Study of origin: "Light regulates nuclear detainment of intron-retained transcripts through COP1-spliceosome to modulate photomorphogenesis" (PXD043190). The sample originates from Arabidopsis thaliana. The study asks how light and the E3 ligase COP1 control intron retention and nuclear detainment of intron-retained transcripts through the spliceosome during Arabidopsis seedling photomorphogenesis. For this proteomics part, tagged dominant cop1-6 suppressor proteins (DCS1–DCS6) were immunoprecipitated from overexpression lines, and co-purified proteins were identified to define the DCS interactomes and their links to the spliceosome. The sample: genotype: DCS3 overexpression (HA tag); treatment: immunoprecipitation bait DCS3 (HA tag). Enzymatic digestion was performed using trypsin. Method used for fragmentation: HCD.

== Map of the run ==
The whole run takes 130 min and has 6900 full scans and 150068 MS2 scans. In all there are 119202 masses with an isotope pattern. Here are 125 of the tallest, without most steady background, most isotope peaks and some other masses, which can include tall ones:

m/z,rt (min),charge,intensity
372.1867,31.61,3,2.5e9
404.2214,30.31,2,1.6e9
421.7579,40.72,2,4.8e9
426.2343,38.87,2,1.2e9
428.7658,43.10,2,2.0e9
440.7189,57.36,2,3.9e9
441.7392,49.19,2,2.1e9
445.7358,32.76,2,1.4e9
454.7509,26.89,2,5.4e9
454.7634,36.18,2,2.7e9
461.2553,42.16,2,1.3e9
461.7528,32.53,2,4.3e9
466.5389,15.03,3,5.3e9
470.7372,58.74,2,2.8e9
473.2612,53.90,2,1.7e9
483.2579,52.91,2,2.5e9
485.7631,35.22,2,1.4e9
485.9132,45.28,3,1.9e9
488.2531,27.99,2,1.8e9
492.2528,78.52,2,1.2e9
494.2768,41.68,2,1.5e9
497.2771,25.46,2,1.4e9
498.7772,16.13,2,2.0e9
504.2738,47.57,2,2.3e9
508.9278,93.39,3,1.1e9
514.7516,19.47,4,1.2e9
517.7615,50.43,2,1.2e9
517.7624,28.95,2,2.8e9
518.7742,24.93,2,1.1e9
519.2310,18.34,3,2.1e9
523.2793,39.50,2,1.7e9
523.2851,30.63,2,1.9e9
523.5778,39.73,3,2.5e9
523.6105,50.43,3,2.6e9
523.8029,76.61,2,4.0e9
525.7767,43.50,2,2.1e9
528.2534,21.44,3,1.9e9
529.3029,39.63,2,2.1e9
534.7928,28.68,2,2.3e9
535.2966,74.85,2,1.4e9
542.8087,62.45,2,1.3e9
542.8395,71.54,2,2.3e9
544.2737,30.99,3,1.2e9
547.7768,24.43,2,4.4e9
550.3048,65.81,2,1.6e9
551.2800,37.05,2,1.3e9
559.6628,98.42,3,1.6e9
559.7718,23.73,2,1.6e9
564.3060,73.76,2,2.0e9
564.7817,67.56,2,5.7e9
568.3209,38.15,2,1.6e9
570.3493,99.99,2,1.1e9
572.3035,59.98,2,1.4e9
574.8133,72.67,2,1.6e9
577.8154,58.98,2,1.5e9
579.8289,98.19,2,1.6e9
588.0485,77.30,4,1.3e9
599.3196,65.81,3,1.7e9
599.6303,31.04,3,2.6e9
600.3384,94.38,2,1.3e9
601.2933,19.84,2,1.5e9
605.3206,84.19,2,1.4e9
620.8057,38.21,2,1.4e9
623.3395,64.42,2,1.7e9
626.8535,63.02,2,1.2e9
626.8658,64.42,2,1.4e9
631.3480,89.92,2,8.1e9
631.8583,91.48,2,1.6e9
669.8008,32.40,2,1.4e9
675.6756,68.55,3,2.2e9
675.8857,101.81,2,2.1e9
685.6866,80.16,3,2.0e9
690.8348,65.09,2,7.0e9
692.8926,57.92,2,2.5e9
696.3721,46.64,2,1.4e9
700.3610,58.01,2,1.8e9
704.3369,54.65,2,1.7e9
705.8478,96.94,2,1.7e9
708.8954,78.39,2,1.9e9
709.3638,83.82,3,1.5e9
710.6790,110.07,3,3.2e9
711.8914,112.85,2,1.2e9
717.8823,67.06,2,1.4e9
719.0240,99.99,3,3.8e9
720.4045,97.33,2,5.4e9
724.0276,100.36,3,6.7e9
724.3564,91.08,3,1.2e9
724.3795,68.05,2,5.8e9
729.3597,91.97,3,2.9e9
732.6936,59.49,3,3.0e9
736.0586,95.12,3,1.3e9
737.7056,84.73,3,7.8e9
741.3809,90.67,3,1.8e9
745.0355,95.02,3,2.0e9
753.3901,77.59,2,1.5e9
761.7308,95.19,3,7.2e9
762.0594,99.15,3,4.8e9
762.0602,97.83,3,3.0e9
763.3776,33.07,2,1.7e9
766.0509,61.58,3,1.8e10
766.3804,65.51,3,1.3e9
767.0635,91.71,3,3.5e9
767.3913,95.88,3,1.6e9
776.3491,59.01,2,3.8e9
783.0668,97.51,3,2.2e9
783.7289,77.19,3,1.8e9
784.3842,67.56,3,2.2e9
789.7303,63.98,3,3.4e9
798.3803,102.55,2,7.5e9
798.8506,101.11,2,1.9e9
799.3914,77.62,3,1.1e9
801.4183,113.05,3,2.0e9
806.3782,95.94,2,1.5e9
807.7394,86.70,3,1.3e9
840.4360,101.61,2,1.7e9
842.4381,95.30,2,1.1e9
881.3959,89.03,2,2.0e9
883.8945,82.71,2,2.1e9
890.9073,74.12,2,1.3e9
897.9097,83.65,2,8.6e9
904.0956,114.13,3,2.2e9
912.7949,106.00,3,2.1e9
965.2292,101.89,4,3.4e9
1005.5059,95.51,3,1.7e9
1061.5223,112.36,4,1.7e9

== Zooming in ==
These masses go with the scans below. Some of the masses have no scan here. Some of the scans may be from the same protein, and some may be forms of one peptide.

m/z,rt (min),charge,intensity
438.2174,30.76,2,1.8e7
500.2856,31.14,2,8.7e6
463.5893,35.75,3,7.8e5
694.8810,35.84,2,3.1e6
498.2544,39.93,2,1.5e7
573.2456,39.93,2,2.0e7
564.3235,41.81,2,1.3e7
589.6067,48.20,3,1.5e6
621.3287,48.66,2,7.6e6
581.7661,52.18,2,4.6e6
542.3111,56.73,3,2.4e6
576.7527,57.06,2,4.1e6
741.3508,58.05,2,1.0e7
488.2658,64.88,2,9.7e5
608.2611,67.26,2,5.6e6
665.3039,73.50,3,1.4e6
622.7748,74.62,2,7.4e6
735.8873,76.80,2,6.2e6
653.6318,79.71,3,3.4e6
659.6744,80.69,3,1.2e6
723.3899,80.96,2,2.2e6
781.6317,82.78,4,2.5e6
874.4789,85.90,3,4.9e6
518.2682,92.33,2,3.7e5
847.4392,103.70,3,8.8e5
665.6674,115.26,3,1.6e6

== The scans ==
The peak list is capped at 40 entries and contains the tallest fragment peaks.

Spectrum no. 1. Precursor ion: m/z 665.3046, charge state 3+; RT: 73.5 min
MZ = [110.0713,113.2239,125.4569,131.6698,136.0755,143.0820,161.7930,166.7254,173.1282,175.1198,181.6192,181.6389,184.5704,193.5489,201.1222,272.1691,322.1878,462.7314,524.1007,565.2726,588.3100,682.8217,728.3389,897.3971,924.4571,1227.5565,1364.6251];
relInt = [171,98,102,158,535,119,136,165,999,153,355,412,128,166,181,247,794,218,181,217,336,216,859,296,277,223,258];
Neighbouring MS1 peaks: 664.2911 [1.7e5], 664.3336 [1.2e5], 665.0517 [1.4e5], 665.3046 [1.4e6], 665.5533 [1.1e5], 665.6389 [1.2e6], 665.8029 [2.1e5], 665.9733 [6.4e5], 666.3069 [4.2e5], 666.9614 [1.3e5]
Ion assignments:
175.1198	y1
322.1878	y2
565.2726	y4
728.3389	y5
924.4571	y7
462.7314	y7²⁺
1227.5565	y10
1364.6251	y11
682.8217	y11²⁺
897.3971	y14²⁺
201.1222	b2
173.1282	a2
110.0713	imm. H
136.0755	imm. Y
Sequences that fit: {"SINWEHESSPVYQDFR": "near certain"}

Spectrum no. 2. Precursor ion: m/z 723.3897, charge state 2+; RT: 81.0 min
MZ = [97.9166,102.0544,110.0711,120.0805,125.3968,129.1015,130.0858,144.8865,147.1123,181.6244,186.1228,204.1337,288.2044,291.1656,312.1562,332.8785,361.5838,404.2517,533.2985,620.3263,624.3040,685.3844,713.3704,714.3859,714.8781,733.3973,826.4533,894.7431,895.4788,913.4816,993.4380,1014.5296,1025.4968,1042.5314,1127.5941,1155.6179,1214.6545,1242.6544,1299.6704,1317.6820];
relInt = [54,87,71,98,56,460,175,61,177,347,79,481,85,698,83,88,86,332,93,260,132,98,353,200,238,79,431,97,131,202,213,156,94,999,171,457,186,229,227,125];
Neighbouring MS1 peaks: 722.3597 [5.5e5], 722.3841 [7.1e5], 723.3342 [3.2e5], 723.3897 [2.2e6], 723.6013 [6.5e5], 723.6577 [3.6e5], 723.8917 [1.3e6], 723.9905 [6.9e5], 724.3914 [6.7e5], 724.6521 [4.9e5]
Ion assignments:
147.1123	y1
204.1337	y2
291.1656	y3
404.2517	y4
533.2985	y5
620.3263	y6
733.3973	y7
713.3704	b5
826.4533	b6
913.4816	b7
1042.5314	b8
1155.6179	b9
1242.6544	b10
1299.6704	b11
129.1015	y1-H2O
130.0858	y1-NH3
186.1228	y2-H2O
895.4788	b7-H2O
1025.4968	b8-NH3
1014.5296	a8
1214.6545	a10
714.3859	prec-H2O²⁺
714.8781	prec-NH3²⁺
102.0544	imm. E
Sequences that fit: {"RQEWLLSELSGK": "near certain"}

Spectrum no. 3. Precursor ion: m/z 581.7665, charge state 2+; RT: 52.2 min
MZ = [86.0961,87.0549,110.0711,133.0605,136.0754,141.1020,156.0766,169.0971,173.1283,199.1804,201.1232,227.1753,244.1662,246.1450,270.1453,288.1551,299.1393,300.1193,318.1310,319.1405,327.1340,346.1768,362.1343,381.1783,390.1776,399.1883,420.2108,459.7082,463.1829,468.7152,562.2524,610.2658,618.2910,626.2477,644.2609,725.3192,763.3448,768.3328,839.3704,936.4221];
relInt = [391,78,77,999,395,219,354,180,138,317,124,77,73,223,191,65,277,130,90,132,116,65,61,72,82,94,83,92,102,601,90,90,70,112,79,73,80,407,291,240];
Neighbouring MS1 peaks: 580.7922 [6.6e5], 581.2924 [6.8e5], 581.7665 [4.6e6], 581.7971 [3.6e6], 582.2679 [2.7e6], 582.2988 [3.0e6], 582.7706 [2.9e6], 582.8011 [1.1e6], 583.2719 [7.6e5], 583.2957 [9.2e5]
Ion assignments:
133.0605	y1
246.1450	y2
420.2108	y4
327.1340	b2
644.2609	b5
626.2477	b5-H2O
725.3192	b6-H2O
299.1393	a2
270.1453	internal-TVS-H2O
288.1551	internal-TVS
300.1193	internal-SET-H2O
318.1310	internal-SET
86.0961	imm. L/I
87.0549	imm. N
136.0754	imm. Y
Sequences that fit: {"YYSETVSSLN": "near certain"}

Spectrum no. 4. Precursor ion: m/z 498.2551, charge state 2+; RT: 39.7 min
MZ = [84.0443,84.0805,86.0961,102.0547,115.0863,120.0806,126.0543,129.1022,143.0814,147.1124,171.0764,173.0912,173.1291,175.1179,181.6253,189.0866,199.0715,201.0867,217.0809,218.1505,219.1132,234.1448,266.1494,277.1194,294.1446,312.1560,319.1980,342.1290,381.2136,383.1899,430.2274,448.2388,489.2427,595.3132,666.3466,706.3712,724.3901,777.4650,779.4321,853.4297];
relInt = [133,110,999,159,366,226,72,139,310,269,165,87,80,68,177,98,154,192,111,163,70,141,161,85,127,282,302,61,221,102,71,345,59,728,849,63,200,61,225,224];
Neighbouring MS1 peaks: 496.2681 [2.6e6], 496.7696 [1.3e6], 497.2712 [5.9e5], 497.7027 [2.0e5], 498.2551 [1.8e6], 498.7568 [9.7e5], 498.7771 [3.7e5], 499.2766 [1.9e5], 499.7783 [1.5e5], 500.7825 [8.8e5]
Ion assignments:
147.1124	y1
218.1505	y2
319.1980	y3
448.2388	y4
595.3132	y5
666.3466	y6
779.4321	y7
217.0809	b2
129.1022	y1-H2O
430.2274	y4-H2O
381.2136	y7-H2O²⁺
199.0715	b2-H2O
312.1560	b3-H2O
383.1899	b4-H2O
102.0547	a1
189.0866	a2
489.2427	prec-H2O²⁺
173.0912	internal-TA
219.1132	internal-AF
277.1194	internal-FE
84.0443	imm. E-H2O
84.0805	imm. K-NH3
86.0961	imm. L/I
120.0806	imm. F
Sequences that fit: {"ESLAFETAK": "near certain"}

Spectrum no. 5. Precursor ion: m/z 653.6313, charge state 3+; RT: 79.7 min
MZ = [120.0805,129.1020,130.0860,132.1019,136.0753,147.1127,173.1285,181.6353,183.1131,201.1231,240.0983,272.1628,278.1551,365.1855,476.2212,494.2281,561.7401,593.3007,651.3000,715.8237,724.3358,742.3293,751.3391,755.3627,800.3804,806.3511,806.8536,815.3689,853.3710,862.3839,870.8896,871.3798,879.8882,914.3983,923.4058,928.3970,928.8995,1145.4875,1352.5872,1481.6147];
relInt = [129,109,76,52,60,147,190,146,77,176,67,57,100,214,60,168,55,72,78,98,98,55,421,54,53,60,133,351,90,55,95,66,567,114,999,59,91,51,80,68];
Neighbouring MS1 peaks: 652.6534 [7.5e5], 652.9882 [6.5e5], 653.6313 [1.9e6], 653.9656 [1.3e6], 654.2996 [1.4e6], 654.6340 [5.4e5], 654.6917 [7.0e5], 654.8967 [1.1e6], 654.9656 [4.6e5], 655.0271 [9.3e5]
Ion assignments:
147.1127	y1
278.1551	y2
365.1855	y3
494.2281	y4
593.3007	y5
724.3358	y6
853.3710	y7
1145.4875	y9
651.3000	y10²⁺
715.8237	y11²⁺
751.3391	y12²⁺
815.3689	y13²⁺
879.8882	y14²⁺
923.4058	y15²⁺
201.1231	b2
129.1020	y1-H2O
130.0860	y1-NH3
476.2212	y4-H2O
742.3293	y12-H2O²⁺
806.3511	y13-H2O²⁺
806.8536	y13-NH3²⁺
870.8896	y14-H2O²⁺
871.3798	y14-NH3²⁺
914.3983	y15-H2O²⁺
183.1131	b2-H2O
173.1285	a2
136.0753	imm. Y
Sequences that fit: {"LSEQAERYEEMVESMK": "near certain"}

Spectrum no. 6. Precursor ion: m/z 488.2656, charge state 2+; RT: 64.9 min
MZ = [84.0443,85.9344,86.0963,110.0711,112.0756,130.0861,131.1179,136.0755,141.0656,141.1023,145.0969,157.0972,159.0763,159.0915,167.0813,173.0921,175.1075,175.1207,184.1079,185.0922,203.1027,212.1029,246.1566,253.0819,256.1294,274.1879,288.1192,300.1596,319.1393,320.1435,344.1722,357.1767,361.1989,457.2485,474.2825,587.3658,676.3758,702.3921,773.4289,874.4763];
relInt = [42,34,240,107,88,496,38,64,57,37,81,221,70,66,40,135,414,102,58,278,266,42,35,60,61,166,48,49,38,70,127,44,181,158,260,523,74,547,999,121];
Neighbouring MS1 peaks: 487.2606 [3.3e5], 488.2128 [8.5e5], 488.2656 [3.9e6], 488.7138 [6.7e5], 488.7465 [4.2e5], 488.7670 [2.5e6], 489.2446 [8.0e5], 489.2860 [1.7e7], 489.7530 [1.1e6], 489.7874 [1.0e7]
Ion assignments:
175.1207	y1
361.1989	y2
474.2825	y3
587.3658	y4
702.3921	y5
773.4289	y6
874.4763	y7
203.1027	b2
344.1722	y2-NH3
185.0922	b2-H2O
256.1294	b3-H2O
175.1075	a2
145.0969	internal-TA-CO
173.0921	internal-TA
288.1192	internal-TAD
86.0963	imm. L/I
159.0915	imm. W
Sequences that fit: {"TTADLLWR": "near certain"}

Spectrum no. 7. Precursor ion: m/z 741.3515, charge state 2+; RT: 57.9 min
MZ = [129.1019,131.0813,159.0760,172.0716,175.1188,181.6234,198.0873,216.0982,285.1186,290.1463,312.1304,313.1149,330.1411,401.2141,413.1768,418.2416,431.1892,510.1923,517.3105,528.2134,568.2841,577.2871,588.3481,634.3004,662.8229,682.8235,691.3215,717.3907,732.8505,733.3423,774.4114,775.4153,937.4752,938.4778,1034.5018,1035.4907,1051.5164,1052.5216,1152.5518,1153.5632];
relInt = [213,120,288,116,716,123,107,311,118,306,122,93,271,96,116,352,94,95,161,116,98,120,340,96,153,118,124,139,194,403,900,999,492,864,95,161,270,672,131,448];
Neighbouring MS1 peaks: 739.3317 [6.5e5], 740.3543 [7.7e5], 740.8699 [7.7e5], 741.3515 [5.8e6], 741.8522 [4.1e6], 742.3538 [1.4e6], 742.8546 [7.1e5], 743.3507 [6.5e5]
Ion assignments: nothing assigned
Sequences that fit: unidentified

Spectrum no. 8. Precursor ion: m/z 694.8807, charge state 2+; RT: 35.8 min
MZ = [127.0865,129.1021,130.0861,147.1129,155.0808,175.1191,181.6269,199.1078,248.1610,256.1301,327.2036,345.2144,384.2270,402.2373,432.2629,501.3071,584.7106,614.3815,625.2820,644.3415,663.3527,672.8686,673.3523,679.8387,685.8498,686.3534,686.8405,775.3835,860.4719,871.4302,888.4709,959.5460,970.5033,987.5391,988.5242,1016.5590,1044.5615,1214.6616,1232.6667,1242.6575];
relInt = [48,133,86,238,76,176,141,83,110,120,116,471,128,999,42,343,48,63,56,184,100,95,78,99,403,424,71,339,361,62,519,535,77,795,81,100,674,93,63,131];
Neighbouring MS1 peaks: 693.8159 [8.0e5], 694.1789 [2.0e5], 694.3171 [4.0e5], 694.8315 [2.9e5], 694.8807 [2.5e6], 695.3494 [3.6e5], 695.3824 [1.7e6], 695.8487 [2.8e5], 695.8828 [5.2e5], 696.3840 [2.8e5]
Ion assignments:
147.1129	y1
248.1610	y2
345.2144	y3
402.2373	y4
501.3071	y5
614.3815	y6
1232.6667	y12
644.3415	b6
775.3835	b7
888.4709	b8
987.5391	b9
1044.5615	b10
1242.6575	b12
129.1021	y1-H2O
130.0861	y1-NH3
327.2036	y3-H2O
384.2270	y4-H2O
1214.6616	y12-H2O
871.4302	b8-NH3
970.5033	b9-NH3
860.4719	a8
959.5460	a9
1016.5590	a10
127.0865	internal-GP-CO
155.0808	internal-GP
199.1078	internal-PT
256.1301	internal-GPT
Sequences that fit: {"RVTTGEMIVGPTK": "near certain"}

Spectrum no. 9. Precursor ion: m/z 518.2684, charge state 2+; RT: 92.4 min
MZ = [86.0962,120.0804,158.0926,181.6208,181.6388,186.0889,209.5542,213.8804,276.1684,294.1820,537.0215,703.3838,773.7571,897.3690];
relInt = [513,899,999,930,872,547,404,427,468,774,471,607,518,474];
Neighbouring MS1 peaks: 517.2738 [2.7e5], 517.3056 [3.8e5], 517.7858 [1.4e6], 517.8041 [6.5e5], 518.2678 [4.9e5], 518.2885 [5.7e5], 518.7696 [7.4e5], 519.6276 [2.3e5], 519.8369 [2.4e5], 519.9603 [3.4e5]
Ion assignments:
294.1820	y2
703.3838	y5
186.0889	b2
276.1684	y2-H2O
158.0926	a2
120.0804	imm. F
Sequences that fit: {"NAFFYVFK": "likely"}

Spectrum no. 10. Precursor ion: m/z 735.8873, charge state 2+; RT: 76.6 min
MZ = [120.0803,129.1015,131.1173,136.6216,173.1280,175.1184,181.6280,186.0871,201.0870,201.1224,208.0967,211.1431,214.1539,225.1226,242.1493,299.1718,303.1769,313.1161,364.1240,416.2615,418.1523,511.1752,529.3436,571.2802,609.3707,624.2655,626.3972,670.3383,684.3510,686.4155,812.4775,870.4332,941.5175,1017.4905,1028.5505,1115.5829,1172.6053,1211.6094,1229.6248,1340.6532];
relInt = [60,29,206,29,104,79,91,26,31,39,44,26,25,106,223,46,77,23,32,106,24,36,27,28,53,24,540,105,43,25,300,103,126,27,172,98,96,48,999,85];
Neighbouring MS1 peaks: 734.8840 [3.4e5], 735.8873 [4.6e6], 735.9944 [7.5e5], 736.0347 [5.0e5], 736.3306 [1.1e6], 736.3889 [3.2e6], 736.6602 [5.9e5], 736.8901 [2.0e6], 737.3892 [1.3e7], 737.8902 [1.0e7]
Ion assignments:
175.1184	y1
303.1769	y2
416.2615	y3
529.3436	y4
626.3972	y5
812.4775	y6
941.5175	y7
1028.5505	y8
1115.5829	y9
1172.6053	y10
1229.6248	y11
242.1493	b2
299.1718	b3
609.3707	y5-NH3
1211.6094	y11-H2O
1340.6532	y12-NH3
670.3383	y12-H2O²⁺
225.1226	b2-NH3
214.1539	a2
186.0871	internal-QG
211.1431	internal-PI
Sequences that fit: {"LQGGSSEWPILQR": "near certain"}

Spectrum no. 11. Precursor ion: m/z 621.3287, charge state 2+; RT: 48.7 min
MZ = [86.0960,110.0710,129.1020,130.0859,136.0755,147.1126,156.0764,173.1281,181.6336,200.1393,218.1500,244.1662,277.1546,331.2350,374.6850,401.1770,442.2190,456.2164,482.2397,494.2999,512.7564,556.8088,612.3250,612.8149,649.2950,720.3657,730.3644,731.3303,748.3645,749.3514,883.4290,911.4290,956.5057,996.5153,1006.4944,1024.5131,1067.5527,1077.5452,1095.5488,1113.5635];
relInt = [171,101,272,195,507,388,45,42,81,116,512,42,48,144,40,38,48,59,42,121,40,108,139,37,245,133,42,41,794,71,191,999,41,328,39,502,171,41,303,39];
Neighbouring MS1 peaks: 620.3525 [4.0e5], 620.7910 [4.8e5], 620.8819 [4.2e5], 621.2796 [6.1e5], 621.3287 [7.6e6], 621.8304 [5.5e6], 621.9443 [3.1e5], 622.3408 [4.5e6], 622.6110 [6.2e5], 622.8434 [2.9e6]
Ion assignments:
147.1126	y1
218.1500	y2
331.2350	y3
494.2999	y4
956.5057	y8
556.8088	y9²⁺
401.1770	b3
649.2950	b5
748.3645	b6
374.6850	b6²⁺
911.4290	b7
456.2164	b7²⁺
1024.5131	b8
512.7564	b8²⁺
1095.5488	b9
129.1020	y1-H2O
130.0859	y1-NH3
200.1393	y2-H2O
731.3303	b6-NH3
1006.4944	b8-H2O
1077.5452	b9-H2O
720.3657	a6
883.4290	a7
996.5153	a8
1067.5527	a9
612.3250	prec-H2O²⁺
612.8149	prec-NH3²⁺
277.1546	internal-YL
86.0960	imm. L/I
136.0755	imm. Y
Sequences that fit: {"ERDTFVYLAK": "near certain"}

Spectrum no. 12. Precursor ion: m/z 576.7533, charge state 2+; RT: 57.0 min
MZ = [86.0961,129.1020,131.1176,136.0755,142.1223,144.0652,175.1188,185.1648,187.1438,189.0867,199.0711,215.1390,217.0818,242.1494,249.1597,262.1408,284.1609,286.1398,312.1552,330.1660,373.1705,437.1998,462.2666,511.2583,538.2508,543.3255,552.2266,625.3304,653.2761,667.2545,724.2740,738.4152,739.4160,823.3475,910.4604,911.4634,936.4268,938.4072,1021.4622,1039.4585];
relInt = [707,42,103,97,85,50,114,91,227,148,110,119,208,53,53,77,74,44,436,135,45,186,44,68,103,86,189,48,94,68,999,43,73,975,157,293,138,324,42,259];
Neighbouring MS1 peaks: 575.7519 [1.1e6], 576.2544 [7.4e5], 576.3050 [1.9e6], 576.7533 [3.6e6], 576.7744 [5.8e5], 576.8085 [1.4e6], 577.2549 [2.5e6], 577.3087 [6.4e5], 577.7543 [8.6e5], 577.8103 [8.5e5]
Ion assignments:
175.1188	y1
437.1998	y3
552.2266	y4
667.2545	y5
724.2740	y6
823.3475	y7
936.4268	y8
217.0818	b2
330.1660	b3
199.0711	b2-H2O
312.1552	b3-H2O
189.0867	a2
187.1438	internal-TI-CO
215.1390	internal-TI
86.0961	imm. L/I
Sequences that fit: {"DTIVGDDMMR": "near certain"}
Likely also present: LQGDLYSLSR [z=2] - b2 242.1494, y4 462.2666, y5 625.3304, y6 738.4152, y8 910.4604

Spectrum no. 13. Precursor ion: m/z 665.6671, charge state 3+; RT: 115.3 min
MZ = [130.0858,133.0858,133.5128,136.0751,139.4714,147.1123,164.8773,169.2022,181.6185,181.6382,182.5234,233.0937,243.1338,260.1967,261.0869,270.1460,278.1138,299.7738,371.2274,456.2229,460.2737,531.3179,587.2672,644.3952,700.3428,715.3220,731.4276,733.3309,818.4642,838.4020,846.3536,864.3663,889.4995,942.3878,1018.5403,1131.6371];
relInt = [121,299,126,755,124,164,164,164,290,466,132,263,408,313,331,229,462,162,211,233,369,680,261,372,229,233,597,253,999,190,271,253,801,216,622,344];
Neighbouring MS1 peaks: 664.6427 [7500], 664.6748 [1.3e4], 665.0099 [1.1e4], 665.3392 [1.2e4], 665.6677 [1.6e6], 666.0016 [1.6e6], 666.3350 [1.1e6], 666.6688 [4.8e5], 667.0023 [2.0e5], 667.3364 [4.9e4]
Ion assignments:
147.1123	y1
260.1967	y2
460.2737	y4
531.3179	y5
644.3952	y6
731.4276	y7
818.4642	y8
889.4995	y9
1018.5403	y10
1131.6371	y11
278.1138	b2
733.3309	b6
864.3663	b7
130.0858	y1-NH3
371.2274	y3-H2O
261.0869	b2-NH3
715.3220	b6-H2O
846.3536	b7-H2O
243.1338	internal-LE
270.1460	internal-PAT
456.2229	internal-PATW
587.2672	internal-PATWM
136.0751	imm. Y
Sequences that fit: {"YNPATWMLEASSLAAELK": "near certain"}

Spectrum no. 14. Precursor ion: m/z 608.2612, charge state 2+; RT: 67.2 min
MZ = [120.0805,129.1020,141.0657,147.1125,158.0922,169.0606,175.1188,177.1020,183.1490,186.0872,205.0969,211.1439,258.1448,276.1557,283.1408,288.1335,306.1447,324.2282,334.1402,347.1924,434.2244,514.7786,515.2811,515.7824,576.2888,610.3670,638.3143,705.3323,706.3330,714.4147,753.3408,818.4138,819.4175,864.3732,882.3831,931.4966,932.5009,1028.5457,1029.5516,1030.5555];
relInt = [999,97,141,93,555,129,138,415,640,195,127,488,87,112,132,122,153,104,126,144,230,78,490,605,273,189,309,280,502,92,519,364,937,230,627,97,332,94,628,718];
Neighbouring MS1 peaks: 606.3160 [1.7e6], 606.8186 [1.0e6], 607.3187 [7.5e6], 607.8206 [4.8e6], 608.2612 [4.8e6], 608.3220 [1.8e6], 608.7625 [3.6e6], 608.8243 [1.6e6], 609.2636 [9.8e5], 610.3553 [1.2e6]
Ion assignments:
147.1125	y1
276.1557	y2
347.1924	y3
434.2244	y4
638.3143	y6
753.3408	y7
882.3831	y8
334.1402	b3
129.1020	y1-H2O
258.1448	y2-H2O
864.3732	y8-H2O
169.0606	b2-H2O
306.1447	a3
120.0805	imm. F
Sequences that fit: {"(ac)-SGFEDGFSAEK": "near certain"}

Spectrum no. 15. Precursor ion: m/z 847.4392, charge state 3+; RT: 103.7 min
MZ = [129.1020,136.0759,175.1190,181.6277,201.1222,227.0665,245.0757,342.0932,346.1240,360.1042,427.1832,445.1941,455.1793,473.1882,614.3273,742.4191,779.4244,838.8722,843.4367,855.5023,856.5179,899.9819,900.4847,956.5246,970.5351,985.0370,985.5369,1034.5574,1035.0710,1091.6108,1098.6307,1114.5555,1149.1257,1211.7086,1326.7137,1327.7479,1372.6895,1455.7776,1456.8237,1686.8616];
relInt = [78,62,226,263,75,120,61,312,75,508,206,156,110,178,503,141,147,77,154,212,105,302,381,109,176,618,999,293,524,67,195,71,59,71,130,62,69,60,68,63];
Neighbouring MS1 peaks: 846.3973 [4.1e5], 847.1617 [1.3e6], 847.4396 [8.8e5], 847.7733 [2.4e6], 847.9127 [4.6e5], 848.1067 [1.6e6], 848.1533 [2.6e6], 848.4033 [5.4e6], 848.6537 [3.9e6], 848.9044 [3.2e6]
Ion assignments:
175.1190	y1
614.3273	y5
742.4191	y6
855.5023	y7
970.5351	y8
1098.6307	y9
1211.7086	y10
1455.7776	y12
843.4367	y14²⁺
899.9819	y15²⁺
956.5246	y16²⁺
985.0370	y17²⁺
1034.5574	y18²⁺
245.0757	b2
360.1042	b3
473.1882	b4
227.0665	b2-H2O
342.0932	b3-H2O
455.1793	b4-H2O
445.1941	a4
346.1240	internal-TED
900.4847	y15²⁺ iso1
985.5369	y17²⁺ iso1
Sequences that fit: {"EDDIVGILETEDIKDLKPLNDR": "near certain"}

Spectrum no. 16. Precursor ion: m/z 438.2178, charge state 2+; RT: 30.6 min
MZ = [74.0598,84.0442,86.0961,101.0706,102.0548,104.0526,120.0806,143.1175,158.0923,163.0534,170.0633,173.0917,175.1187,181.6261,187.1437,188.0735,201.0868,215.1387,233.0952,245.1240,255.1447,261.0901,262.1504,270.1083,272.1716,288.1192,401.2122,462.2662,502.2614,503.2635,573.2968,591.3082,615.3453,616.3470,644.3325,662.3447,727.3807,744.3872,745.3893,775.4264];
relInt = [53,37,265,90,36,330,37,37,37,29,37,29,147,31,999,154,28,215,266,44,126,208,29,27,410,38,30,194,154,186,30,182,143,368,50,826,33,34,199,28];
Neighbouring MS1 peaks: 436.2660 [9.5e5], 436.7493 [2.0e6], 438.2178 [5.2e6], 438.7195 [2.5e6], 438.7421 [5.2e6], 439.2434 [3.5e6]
Ion assignments:
175.1187	y1
272.1716	y2
615.3453	y5
744.3872	y6
261.0901	b2
158.0923	y1-NH3
255.1447	y2-NH3
233.0952	a2
74.0598	imm. T
84.0442	imm. E-H2O
86.0961	imm. L/I
102.0548	imm. E
104.0526	imm. M
Sequences that fit: {"METEIPR": "toss-up"}
Likely also present: TLAESLSR [z=2] - b2 215.1387, y2 262.1504, y4 462.2662, y5 591.3082, y6 662.3447, y7 775.4264

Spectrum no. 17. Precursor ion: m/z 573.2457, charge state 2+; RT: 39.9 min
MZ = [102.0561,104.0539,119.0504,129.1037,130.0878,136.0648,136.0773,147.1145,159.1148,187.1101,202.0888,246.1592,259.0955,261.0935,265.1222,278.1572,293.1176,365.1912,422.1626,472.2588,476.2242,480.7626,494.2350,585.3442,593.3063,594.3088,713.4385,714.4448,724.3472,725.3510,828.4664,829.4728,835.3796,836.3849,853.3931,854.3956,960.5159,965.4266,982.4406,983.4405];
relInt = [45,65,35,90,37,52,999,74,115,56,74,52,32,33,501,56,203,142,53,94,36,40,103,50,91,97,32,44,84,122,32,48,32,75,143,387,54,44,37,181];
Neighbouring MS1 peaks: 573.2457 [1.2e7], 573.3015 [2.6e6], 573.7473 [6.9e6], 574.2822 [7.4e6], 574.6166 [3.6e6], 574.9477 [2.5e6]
Relative to scan 5, the neutral mass is about 813.40 Da lighter. Shared peaks include that scan's y1, y2, y3, y4, y5 and y6.
Ion assignments:
147.1145	y1
278.1572	y2
365.1912	y3
494.2350	y4
593.3063	y5
724.3472	y6
853.3931	y7
982.4406	y8
293.1176	b2
422.1626	b3
129.1037	y1-H2O
130.0878	y1-NH3
476.2242	y4-H2O
835.3796	y7-H2O
265.1222	a2
259.0955	internal-EE
261.0935	internal-EM
102.0561	imm. E
104.0539	imm. M
136.0773	imm. Y
Sequences that fit: {"YEEMVESMK": "near certain"}

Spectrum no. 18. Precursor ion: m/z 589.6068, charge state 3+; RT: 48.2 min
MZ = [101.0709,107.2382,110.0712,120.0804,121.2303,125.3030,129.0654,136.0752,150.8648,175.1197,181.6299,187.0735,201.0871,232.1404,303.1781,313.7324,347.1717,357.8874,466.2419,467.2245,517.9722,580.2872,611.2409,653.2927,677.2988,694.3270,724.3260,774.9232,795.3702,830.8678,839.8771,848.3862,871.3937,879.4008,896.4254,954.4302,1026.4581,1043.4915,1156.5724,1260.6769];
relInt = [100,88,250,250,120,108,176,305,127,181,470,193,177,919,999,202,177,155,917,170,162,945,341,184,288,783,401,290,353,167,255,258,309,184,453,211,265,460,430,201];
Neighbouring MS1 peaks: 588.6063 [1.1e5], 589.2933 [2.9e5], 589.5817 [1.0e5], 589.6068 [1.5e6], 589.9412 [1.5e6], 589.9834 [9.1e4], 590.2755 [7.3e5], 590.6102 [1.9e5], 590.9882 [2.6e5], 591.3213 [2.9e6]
Ion assignments:
175.1197	y1
232.1404	y2
303.1781	y3
466.2419	y4
580.2872	y5
694.3270	y6
795.3702	y7
896.4254	y8
1043.4915	y9
1156.5724	y10
848.3862	y15²⁺
129.0654	b2
611.2409	b6
724.3260	b7
871.3937	b8
677.2988	y6-NH3
879.4008	y8-NH3
1026.4581	y9-NH3
839.8771	y15-NH3²⁺
954.4302	b9-H2O
101.0709	a2
467.2245	internal-DTHL
110.0712	imm. H
120.0804	imm. F
136.0752	imm. Y
Sequences that fit: {"AGEDTHLFTTNNYAGR": "near certain"}

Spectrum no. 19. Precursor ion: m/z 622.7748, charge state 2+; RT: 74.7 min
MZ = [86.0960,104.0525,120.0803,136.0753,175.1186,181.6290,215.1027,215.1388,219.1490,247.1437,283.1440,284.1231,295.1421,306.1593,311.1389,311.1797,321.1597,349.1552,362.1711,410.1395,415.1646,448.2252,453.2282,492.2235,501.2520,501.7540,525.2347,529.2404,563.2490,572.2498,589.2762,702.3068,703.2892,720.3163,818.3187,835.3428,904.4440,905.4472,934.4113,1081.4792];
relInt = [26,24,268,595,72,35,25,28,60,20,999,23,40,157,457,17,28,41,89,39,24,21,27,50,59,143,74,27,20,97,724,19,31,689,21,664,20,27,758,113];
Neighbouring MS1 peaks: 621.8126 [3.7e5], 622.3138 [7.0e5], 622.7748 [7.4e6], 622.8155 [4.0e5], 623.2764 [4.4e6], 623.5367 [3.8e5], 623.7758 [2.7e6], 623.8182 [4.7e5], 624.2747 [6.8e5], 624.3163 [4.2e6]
Ion assignments:
175.1186	y1
306.1593	y2
492.2235	y4
589.2762	y5
295.1421	y5²⁺
720.3163	y6
835.3428	y7
934.4113	y8
1081.4792	y9
311.1389	b2
525.2347	b4
572.2498	y5-NH3
702.3068	y6-H2O
703.2892	y6-NH3
818.3187	y7-NH3
283.1440	a2
215.1027	internal-VD
219.1490	internal-FV-CO
247.1437	internal-FV
284.1231	internal-PGE
362.1711	internal-FVD
415.1646	internal-MPGE
104.0525	imm. M
120.0803	imm. F
136.0753	imm. Y
Sequences that fit: {"YFVDMPGEMR": "near certain"}

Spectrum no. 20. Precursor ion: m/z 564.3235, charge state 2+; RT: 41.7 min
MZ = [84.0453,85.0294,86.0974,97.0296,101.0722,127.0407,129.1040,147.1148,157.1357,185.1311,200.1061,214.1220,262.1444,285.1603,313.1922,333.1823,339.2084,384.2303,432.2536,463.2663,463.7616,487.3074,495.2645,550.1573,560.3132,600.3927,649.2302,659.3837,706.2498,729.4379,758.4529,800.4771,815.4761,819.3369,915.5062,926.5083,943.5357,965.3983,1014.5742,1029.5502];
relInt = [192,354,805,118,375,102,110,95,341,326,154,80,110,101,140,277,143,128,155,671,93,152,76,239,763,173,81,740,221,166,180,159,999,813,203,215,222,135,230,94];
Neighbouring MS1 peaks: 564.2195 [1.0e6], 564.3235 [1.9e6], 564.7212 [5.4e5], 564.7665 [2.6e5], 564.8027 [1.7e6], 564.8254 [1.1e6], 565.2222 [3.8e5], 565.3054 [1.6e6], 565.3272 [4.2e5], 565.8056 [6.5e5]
Ion assignments:
147.1148	y1
262.1444	y2
333.1823	y3
432.2536	y4
560.3132	y6
659.3837	y7
758.4529	y8
815.4761	y9
943.5357	y10
1014.5742	y11
185.1311	b2
313.1922	b3
129.1040	y1-H2O
926.5083	y10-NH3
463.2663	y10-H2O²⁺
463.7616	y10-NH3²⁺
157.1357	a2
200.1061	internal-AQ
285.1603	internal-QGV
384.2303	internal-QGVV
84.0453	imm. Q-NH3
86.0974	imm. L/I
101.0722	imm. Q
Sequences that fit: {"IAQGVVGAVADK": "near certain"}
Likely also present: VNDAEIALQR [z=2] - b2 214.1220, y4 487.3074, y5 600.3927, y6 729.4379, y7 800.4771, y8 915.5062, y9 1029.5502

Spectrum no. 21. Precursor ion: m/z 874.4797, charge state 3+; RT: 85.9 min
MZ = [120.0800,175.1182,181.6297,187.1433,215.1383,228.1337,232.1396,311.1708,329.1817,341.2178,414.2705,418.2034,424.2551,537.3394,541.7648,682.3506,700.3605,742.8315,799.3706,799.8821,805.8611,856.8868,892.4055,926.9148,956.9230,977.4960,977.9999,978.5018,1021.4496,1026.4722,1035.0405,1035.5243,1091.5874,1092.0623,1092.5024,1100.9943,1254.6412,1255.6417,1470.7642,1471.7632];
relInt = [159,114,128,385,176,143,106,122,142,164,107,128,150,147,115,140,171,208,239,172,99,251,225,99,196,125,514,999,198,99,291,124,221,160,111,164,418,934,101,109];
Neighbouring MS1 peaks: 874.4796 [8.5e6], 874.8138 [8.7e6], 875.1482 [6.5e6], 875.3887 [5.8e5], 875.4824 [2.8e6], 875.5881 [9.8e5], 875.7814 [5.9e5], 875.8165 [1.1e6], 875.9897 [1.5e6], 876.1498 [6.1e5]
Ion assignments:
175.1182	y1
232.1396	y2
418.2034	y4
1254.6412	y13
977.4960	y20²⁺
215.1383	b2
329.1817	b4
311.1708	b4-H2O
424.2551	b5-H2O
537.3394	b6-H2O
187.1433	a2
228.1337	internal-LGG
341.2178	internal-LGGI
Sequences that fit: {"TLGGILLPSTAQSKPQGGEVVAVGEGR": "very likely"}

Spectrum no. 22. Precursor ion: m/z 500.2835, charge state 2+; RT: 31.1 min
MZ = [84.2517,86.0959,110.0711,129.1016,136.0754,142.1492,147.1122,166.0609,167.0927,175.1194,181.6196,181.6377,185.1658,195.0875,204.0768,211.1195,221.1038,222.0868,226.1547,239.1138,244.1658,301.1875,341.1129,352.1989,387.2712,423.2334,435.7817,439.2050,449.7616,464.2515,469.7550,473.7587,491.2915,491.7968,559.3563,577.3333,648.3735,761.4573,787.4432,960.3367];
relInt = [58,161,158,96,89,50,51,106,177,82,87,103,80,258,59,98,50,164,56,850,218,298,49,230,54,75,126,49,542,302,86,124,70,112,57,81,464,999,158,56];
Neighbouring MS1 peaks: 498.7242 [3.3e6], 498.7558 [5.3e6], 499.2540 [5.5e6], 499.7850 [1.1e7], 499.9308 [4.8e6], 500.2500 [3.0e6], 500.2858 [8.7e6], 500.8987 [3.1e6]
Ion assignments:
147.1122	y1
244.1658	y2
301.1875	y3
464.2515	y4
577.3333	y5
648.3735	y6
761.4573	y7
449.7616	y8²⁺
239.1138	b2
352.1989	b3
423.2334	b4
129.1016	y1-H2O
226.1547	y2-H2O
221.1038	b2-H2O
211.1195	a2
86.0959	imm. L/I
110.0711	imm. H
136.0754	imm. Y
Sequences that fit: {"THLAIYGPK": "near certain"}

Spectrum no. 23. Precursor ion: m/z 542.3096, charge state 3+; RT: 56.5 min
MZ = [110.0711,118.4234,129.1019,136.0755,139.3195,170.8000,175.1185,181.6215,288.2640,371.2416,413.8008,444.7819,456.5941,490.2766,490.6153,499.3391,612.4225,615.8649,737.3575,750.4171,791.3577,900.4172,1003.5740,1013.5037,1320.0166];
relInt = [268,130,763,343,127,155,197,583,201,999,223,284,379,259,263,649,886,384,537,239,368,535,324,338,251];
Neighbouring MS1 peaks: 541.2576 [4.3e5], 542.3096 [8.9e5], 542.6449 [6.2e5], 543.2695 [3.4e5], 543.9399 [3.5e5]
Ion assignments:
175.1185	y1
371.2416	y3
499.3391	y4
612.4225	y5
444.7819	y7²⁺
1003.5740	y8
615.8649	y11²⁺
456.5941	y12³⁺
490.2766	y13³⁺
737.3575	b8
900.4172	b9
1013.5037	b10
129.1019	a2
110.0711	imm. H
136.0755	imm. Y
490.6153	y13³⁺ iso1
Sequences that fit: {"GVTHGAVDYLIKPVR": "near certain"}

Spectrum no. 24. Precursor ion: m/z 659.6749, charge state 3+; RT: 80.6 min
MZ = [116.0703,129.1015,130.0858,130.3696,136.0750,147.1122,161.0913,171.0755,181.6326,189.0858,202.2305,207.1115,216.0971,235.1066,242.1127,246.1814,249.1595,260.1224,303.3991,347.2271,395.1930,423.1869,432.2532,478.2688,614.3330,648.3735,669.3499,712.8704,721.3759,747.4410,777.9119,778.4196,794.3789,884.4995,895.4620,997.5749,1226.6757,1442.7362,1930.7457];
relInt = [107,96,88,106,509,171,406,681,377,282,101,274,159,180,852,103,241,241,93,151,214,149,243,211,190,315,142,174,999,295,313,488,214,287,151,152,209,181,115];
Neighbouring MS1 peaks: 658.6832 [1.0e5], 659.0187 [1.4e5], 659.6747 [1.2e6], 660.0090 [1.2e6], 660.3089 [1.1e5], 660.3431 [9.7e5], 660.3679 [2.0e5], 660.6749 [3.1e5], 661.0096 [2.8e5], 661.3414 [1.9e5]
Ion assignments:
147.1122	y1
246.1814	y2
347.2271	y3
478.2688	y4
648.3735	y6
747.4410	y7
884.4995	y8
997.5749	y9
721.3759	y13²⁺
777.9119	y14²⁺
189.0858	b2
260.1224	b3
423.1869	b4
129.1015	y1-H2O
130.0858	y1-NH3
669.3499	y12-NH3²⁺
712.8704	y13-NH3²⁺
171.0755	b2-H2O
242.1127	b3-H2O
161.0913	a2
395.1930	a4
207.1115	internal-AY-CO
216.0971	internal-SQ
235.1066	internal-AY
136.0750	imm. Y
778.4196	y14²⁺ iso1
Sequences that fit: {"TSAYISQNDLHVGIMTVK": "near certain"}

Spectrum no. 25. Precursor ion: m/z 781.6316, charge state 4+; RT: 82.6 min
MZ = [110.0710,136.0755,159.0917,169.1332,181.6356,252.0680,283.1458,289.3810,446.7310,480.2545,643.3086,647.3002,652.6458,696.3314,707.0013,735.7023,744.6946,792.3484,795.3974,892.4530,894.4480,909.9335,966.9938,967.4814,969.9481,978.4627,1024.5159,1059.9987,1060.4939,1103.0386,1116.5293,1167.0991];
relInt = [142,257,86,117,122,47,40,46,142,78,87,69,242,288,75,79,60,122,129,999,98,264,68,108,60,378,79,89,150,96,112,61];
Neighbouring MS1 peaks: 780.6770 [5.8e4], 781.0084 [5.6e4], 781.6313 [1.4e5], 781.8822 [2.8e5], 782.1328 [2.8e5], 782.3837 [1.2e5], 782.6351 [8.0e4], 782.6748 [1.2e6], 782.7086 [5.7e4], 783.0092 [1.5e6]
Ion assignments:
480.2545	y4
696.3314	y6
795.3974	y7
892.4530	y8
446.7310	y8²⁺
966.9938	y16²⁺
792.3484	b6
909.9335	b14²⁺
978.4627	b15²⁺
652.6458	b15³⁺
1059.9987	b16²⁺
707.0013	b16³⁺
1116.5293	b17²⁺
744.6946	b17³⁺
969.9481	b15-NH3²⁺
110.0710	imm. H
136.0755	imm. Y
159.0917	imm. W
1060.4939	b16²⁺ iso1
Sequences that fit: {"KDQEQYWVNPNRPYHYIPVSEFASR": "very likely"}

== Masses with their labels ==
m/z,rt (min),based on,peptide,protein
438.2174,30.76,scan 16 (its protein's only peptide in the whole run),METEIPR (uncertain),"YSL4, if the peptide is right (rests on one peptide)"
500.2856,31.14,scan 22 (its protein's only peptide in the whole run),THLAIYGPK,procollagen-proline 4-dioxygenase (A0A7G2ERG3) (rests on one peptide)
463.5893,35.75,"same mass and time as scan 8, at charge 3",RVTTGEMIVGPTK,ABCG36 (or a close relative)
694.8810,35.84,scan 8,RVTTGEMIVGPTK,ABCG36 (or a close relative)
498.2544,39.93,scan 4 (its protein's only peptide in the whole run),ESLAFETAK,MSH1 (rests on one peptide)
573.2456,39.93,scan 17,YEEMVESMK,phosphoenolpyruvate carboxylase (A0A7G2EJX0)
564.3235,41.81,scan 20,IAQGVVGAVADK,At1g16350 (or a close relative)
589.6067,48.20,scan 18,AGEDTHLFTTNNYAGR,THAS1
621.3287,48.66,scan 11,ERDTFVYLAK,phosphoenolpyruvate carboxylase (A0A7G2EJX0)
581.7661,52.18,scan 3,YYSETVSSLN,PSBQ2
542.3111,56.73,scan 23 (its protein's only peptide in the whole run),GVTHGAVDYLIKPVR,ARR1 (or a close relative) (rests on one peptide)
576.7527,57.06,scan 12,DTIVGDDMMR,ABCG36 (or a close relative)
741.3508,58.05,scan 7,unassigned,-
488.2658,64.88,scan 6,TTADLLWR,THAS1
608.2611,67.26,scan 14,(ac)-SGFEDGFSAEK,At1g16350
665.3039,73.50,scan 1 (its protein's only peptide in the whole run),SINWEHESSPVYQDFR,LOH3 (rests on one peptide)
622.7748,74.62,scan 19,YFVDMPGEMR,ABCG36
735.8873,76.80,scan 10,LQGGSSEWPILQR,F14L17.3
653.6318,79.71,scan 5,LSEQAERYEEMVESMK,phosphoenolpyruvate carboxylase (A0A7G2EJX0)
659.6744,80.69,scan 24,TSAYISQNDLHVGIMTVK,ABCG36 (or a close relative)
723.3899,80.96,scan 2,RQEWLLSELSGK,phosphoenolpyruvate carboxylase (A0A7G2EJX0) (or a close relative)
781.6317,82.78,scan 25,KDQEQYWVNPNRPYHYIPVSEFASR,ABCG36
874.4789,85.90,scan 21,TLGGILLPSTAQSKPQGGEVVAVGEGR,CPN20
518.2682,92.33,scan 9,NAFFYVFK (uncertain),"ABCG36, if the peptide is right"
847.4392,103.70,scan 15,EDDIVGILETEDIKDLKPLNDR,CPN20
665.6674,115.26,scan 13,YNPATWMLEASSLAAELK,ABCG36 (or a close relative)

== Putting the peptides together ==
- Scans 2, 5, 11 and 17: 4 peptides of phosphoenolpyruvate carboxylase (AT9943_LOCUS9249, A0A7G2EJX0). These scans cover residues 479-490 and 964-989 of its 1221 residues. 1 of the peptides could also come from a close relative.
- Scans 6 and 18: 2 peptides of Thalianol synthase 1 (THAS1, Q9FI37). These scans cover residues 10-25 and 59-66 of its 766 residues.
- Scans 8, 12, 13, 19, 24 and 25: 6 peptides of ABC transporter G family member 36 (ABCG36, Q9XIE2). These scans cover residues 246-263, 332-341, 350-362, 459-483, 874-883 and 1128-1145 of its 1469 residues. 4 of the peptides could also come from a close relative. Scan 9 may belong here too.
- Scans 14 and 20: 2 peptides of Inosine-5'-monophosphate dehydrogenase 2 (At1g16350, Q9SA34). These scans cover residues 2-12 and 427-438 of its 502 residues. 1 of the peptides could also come from a close relative.
- Scans 15 and 21: 2 peptides of 20 kDa chaperonin, chloroplastic (CPN20, O65282). These scans cover residues 80-106 and 145-166 of its 253 residues.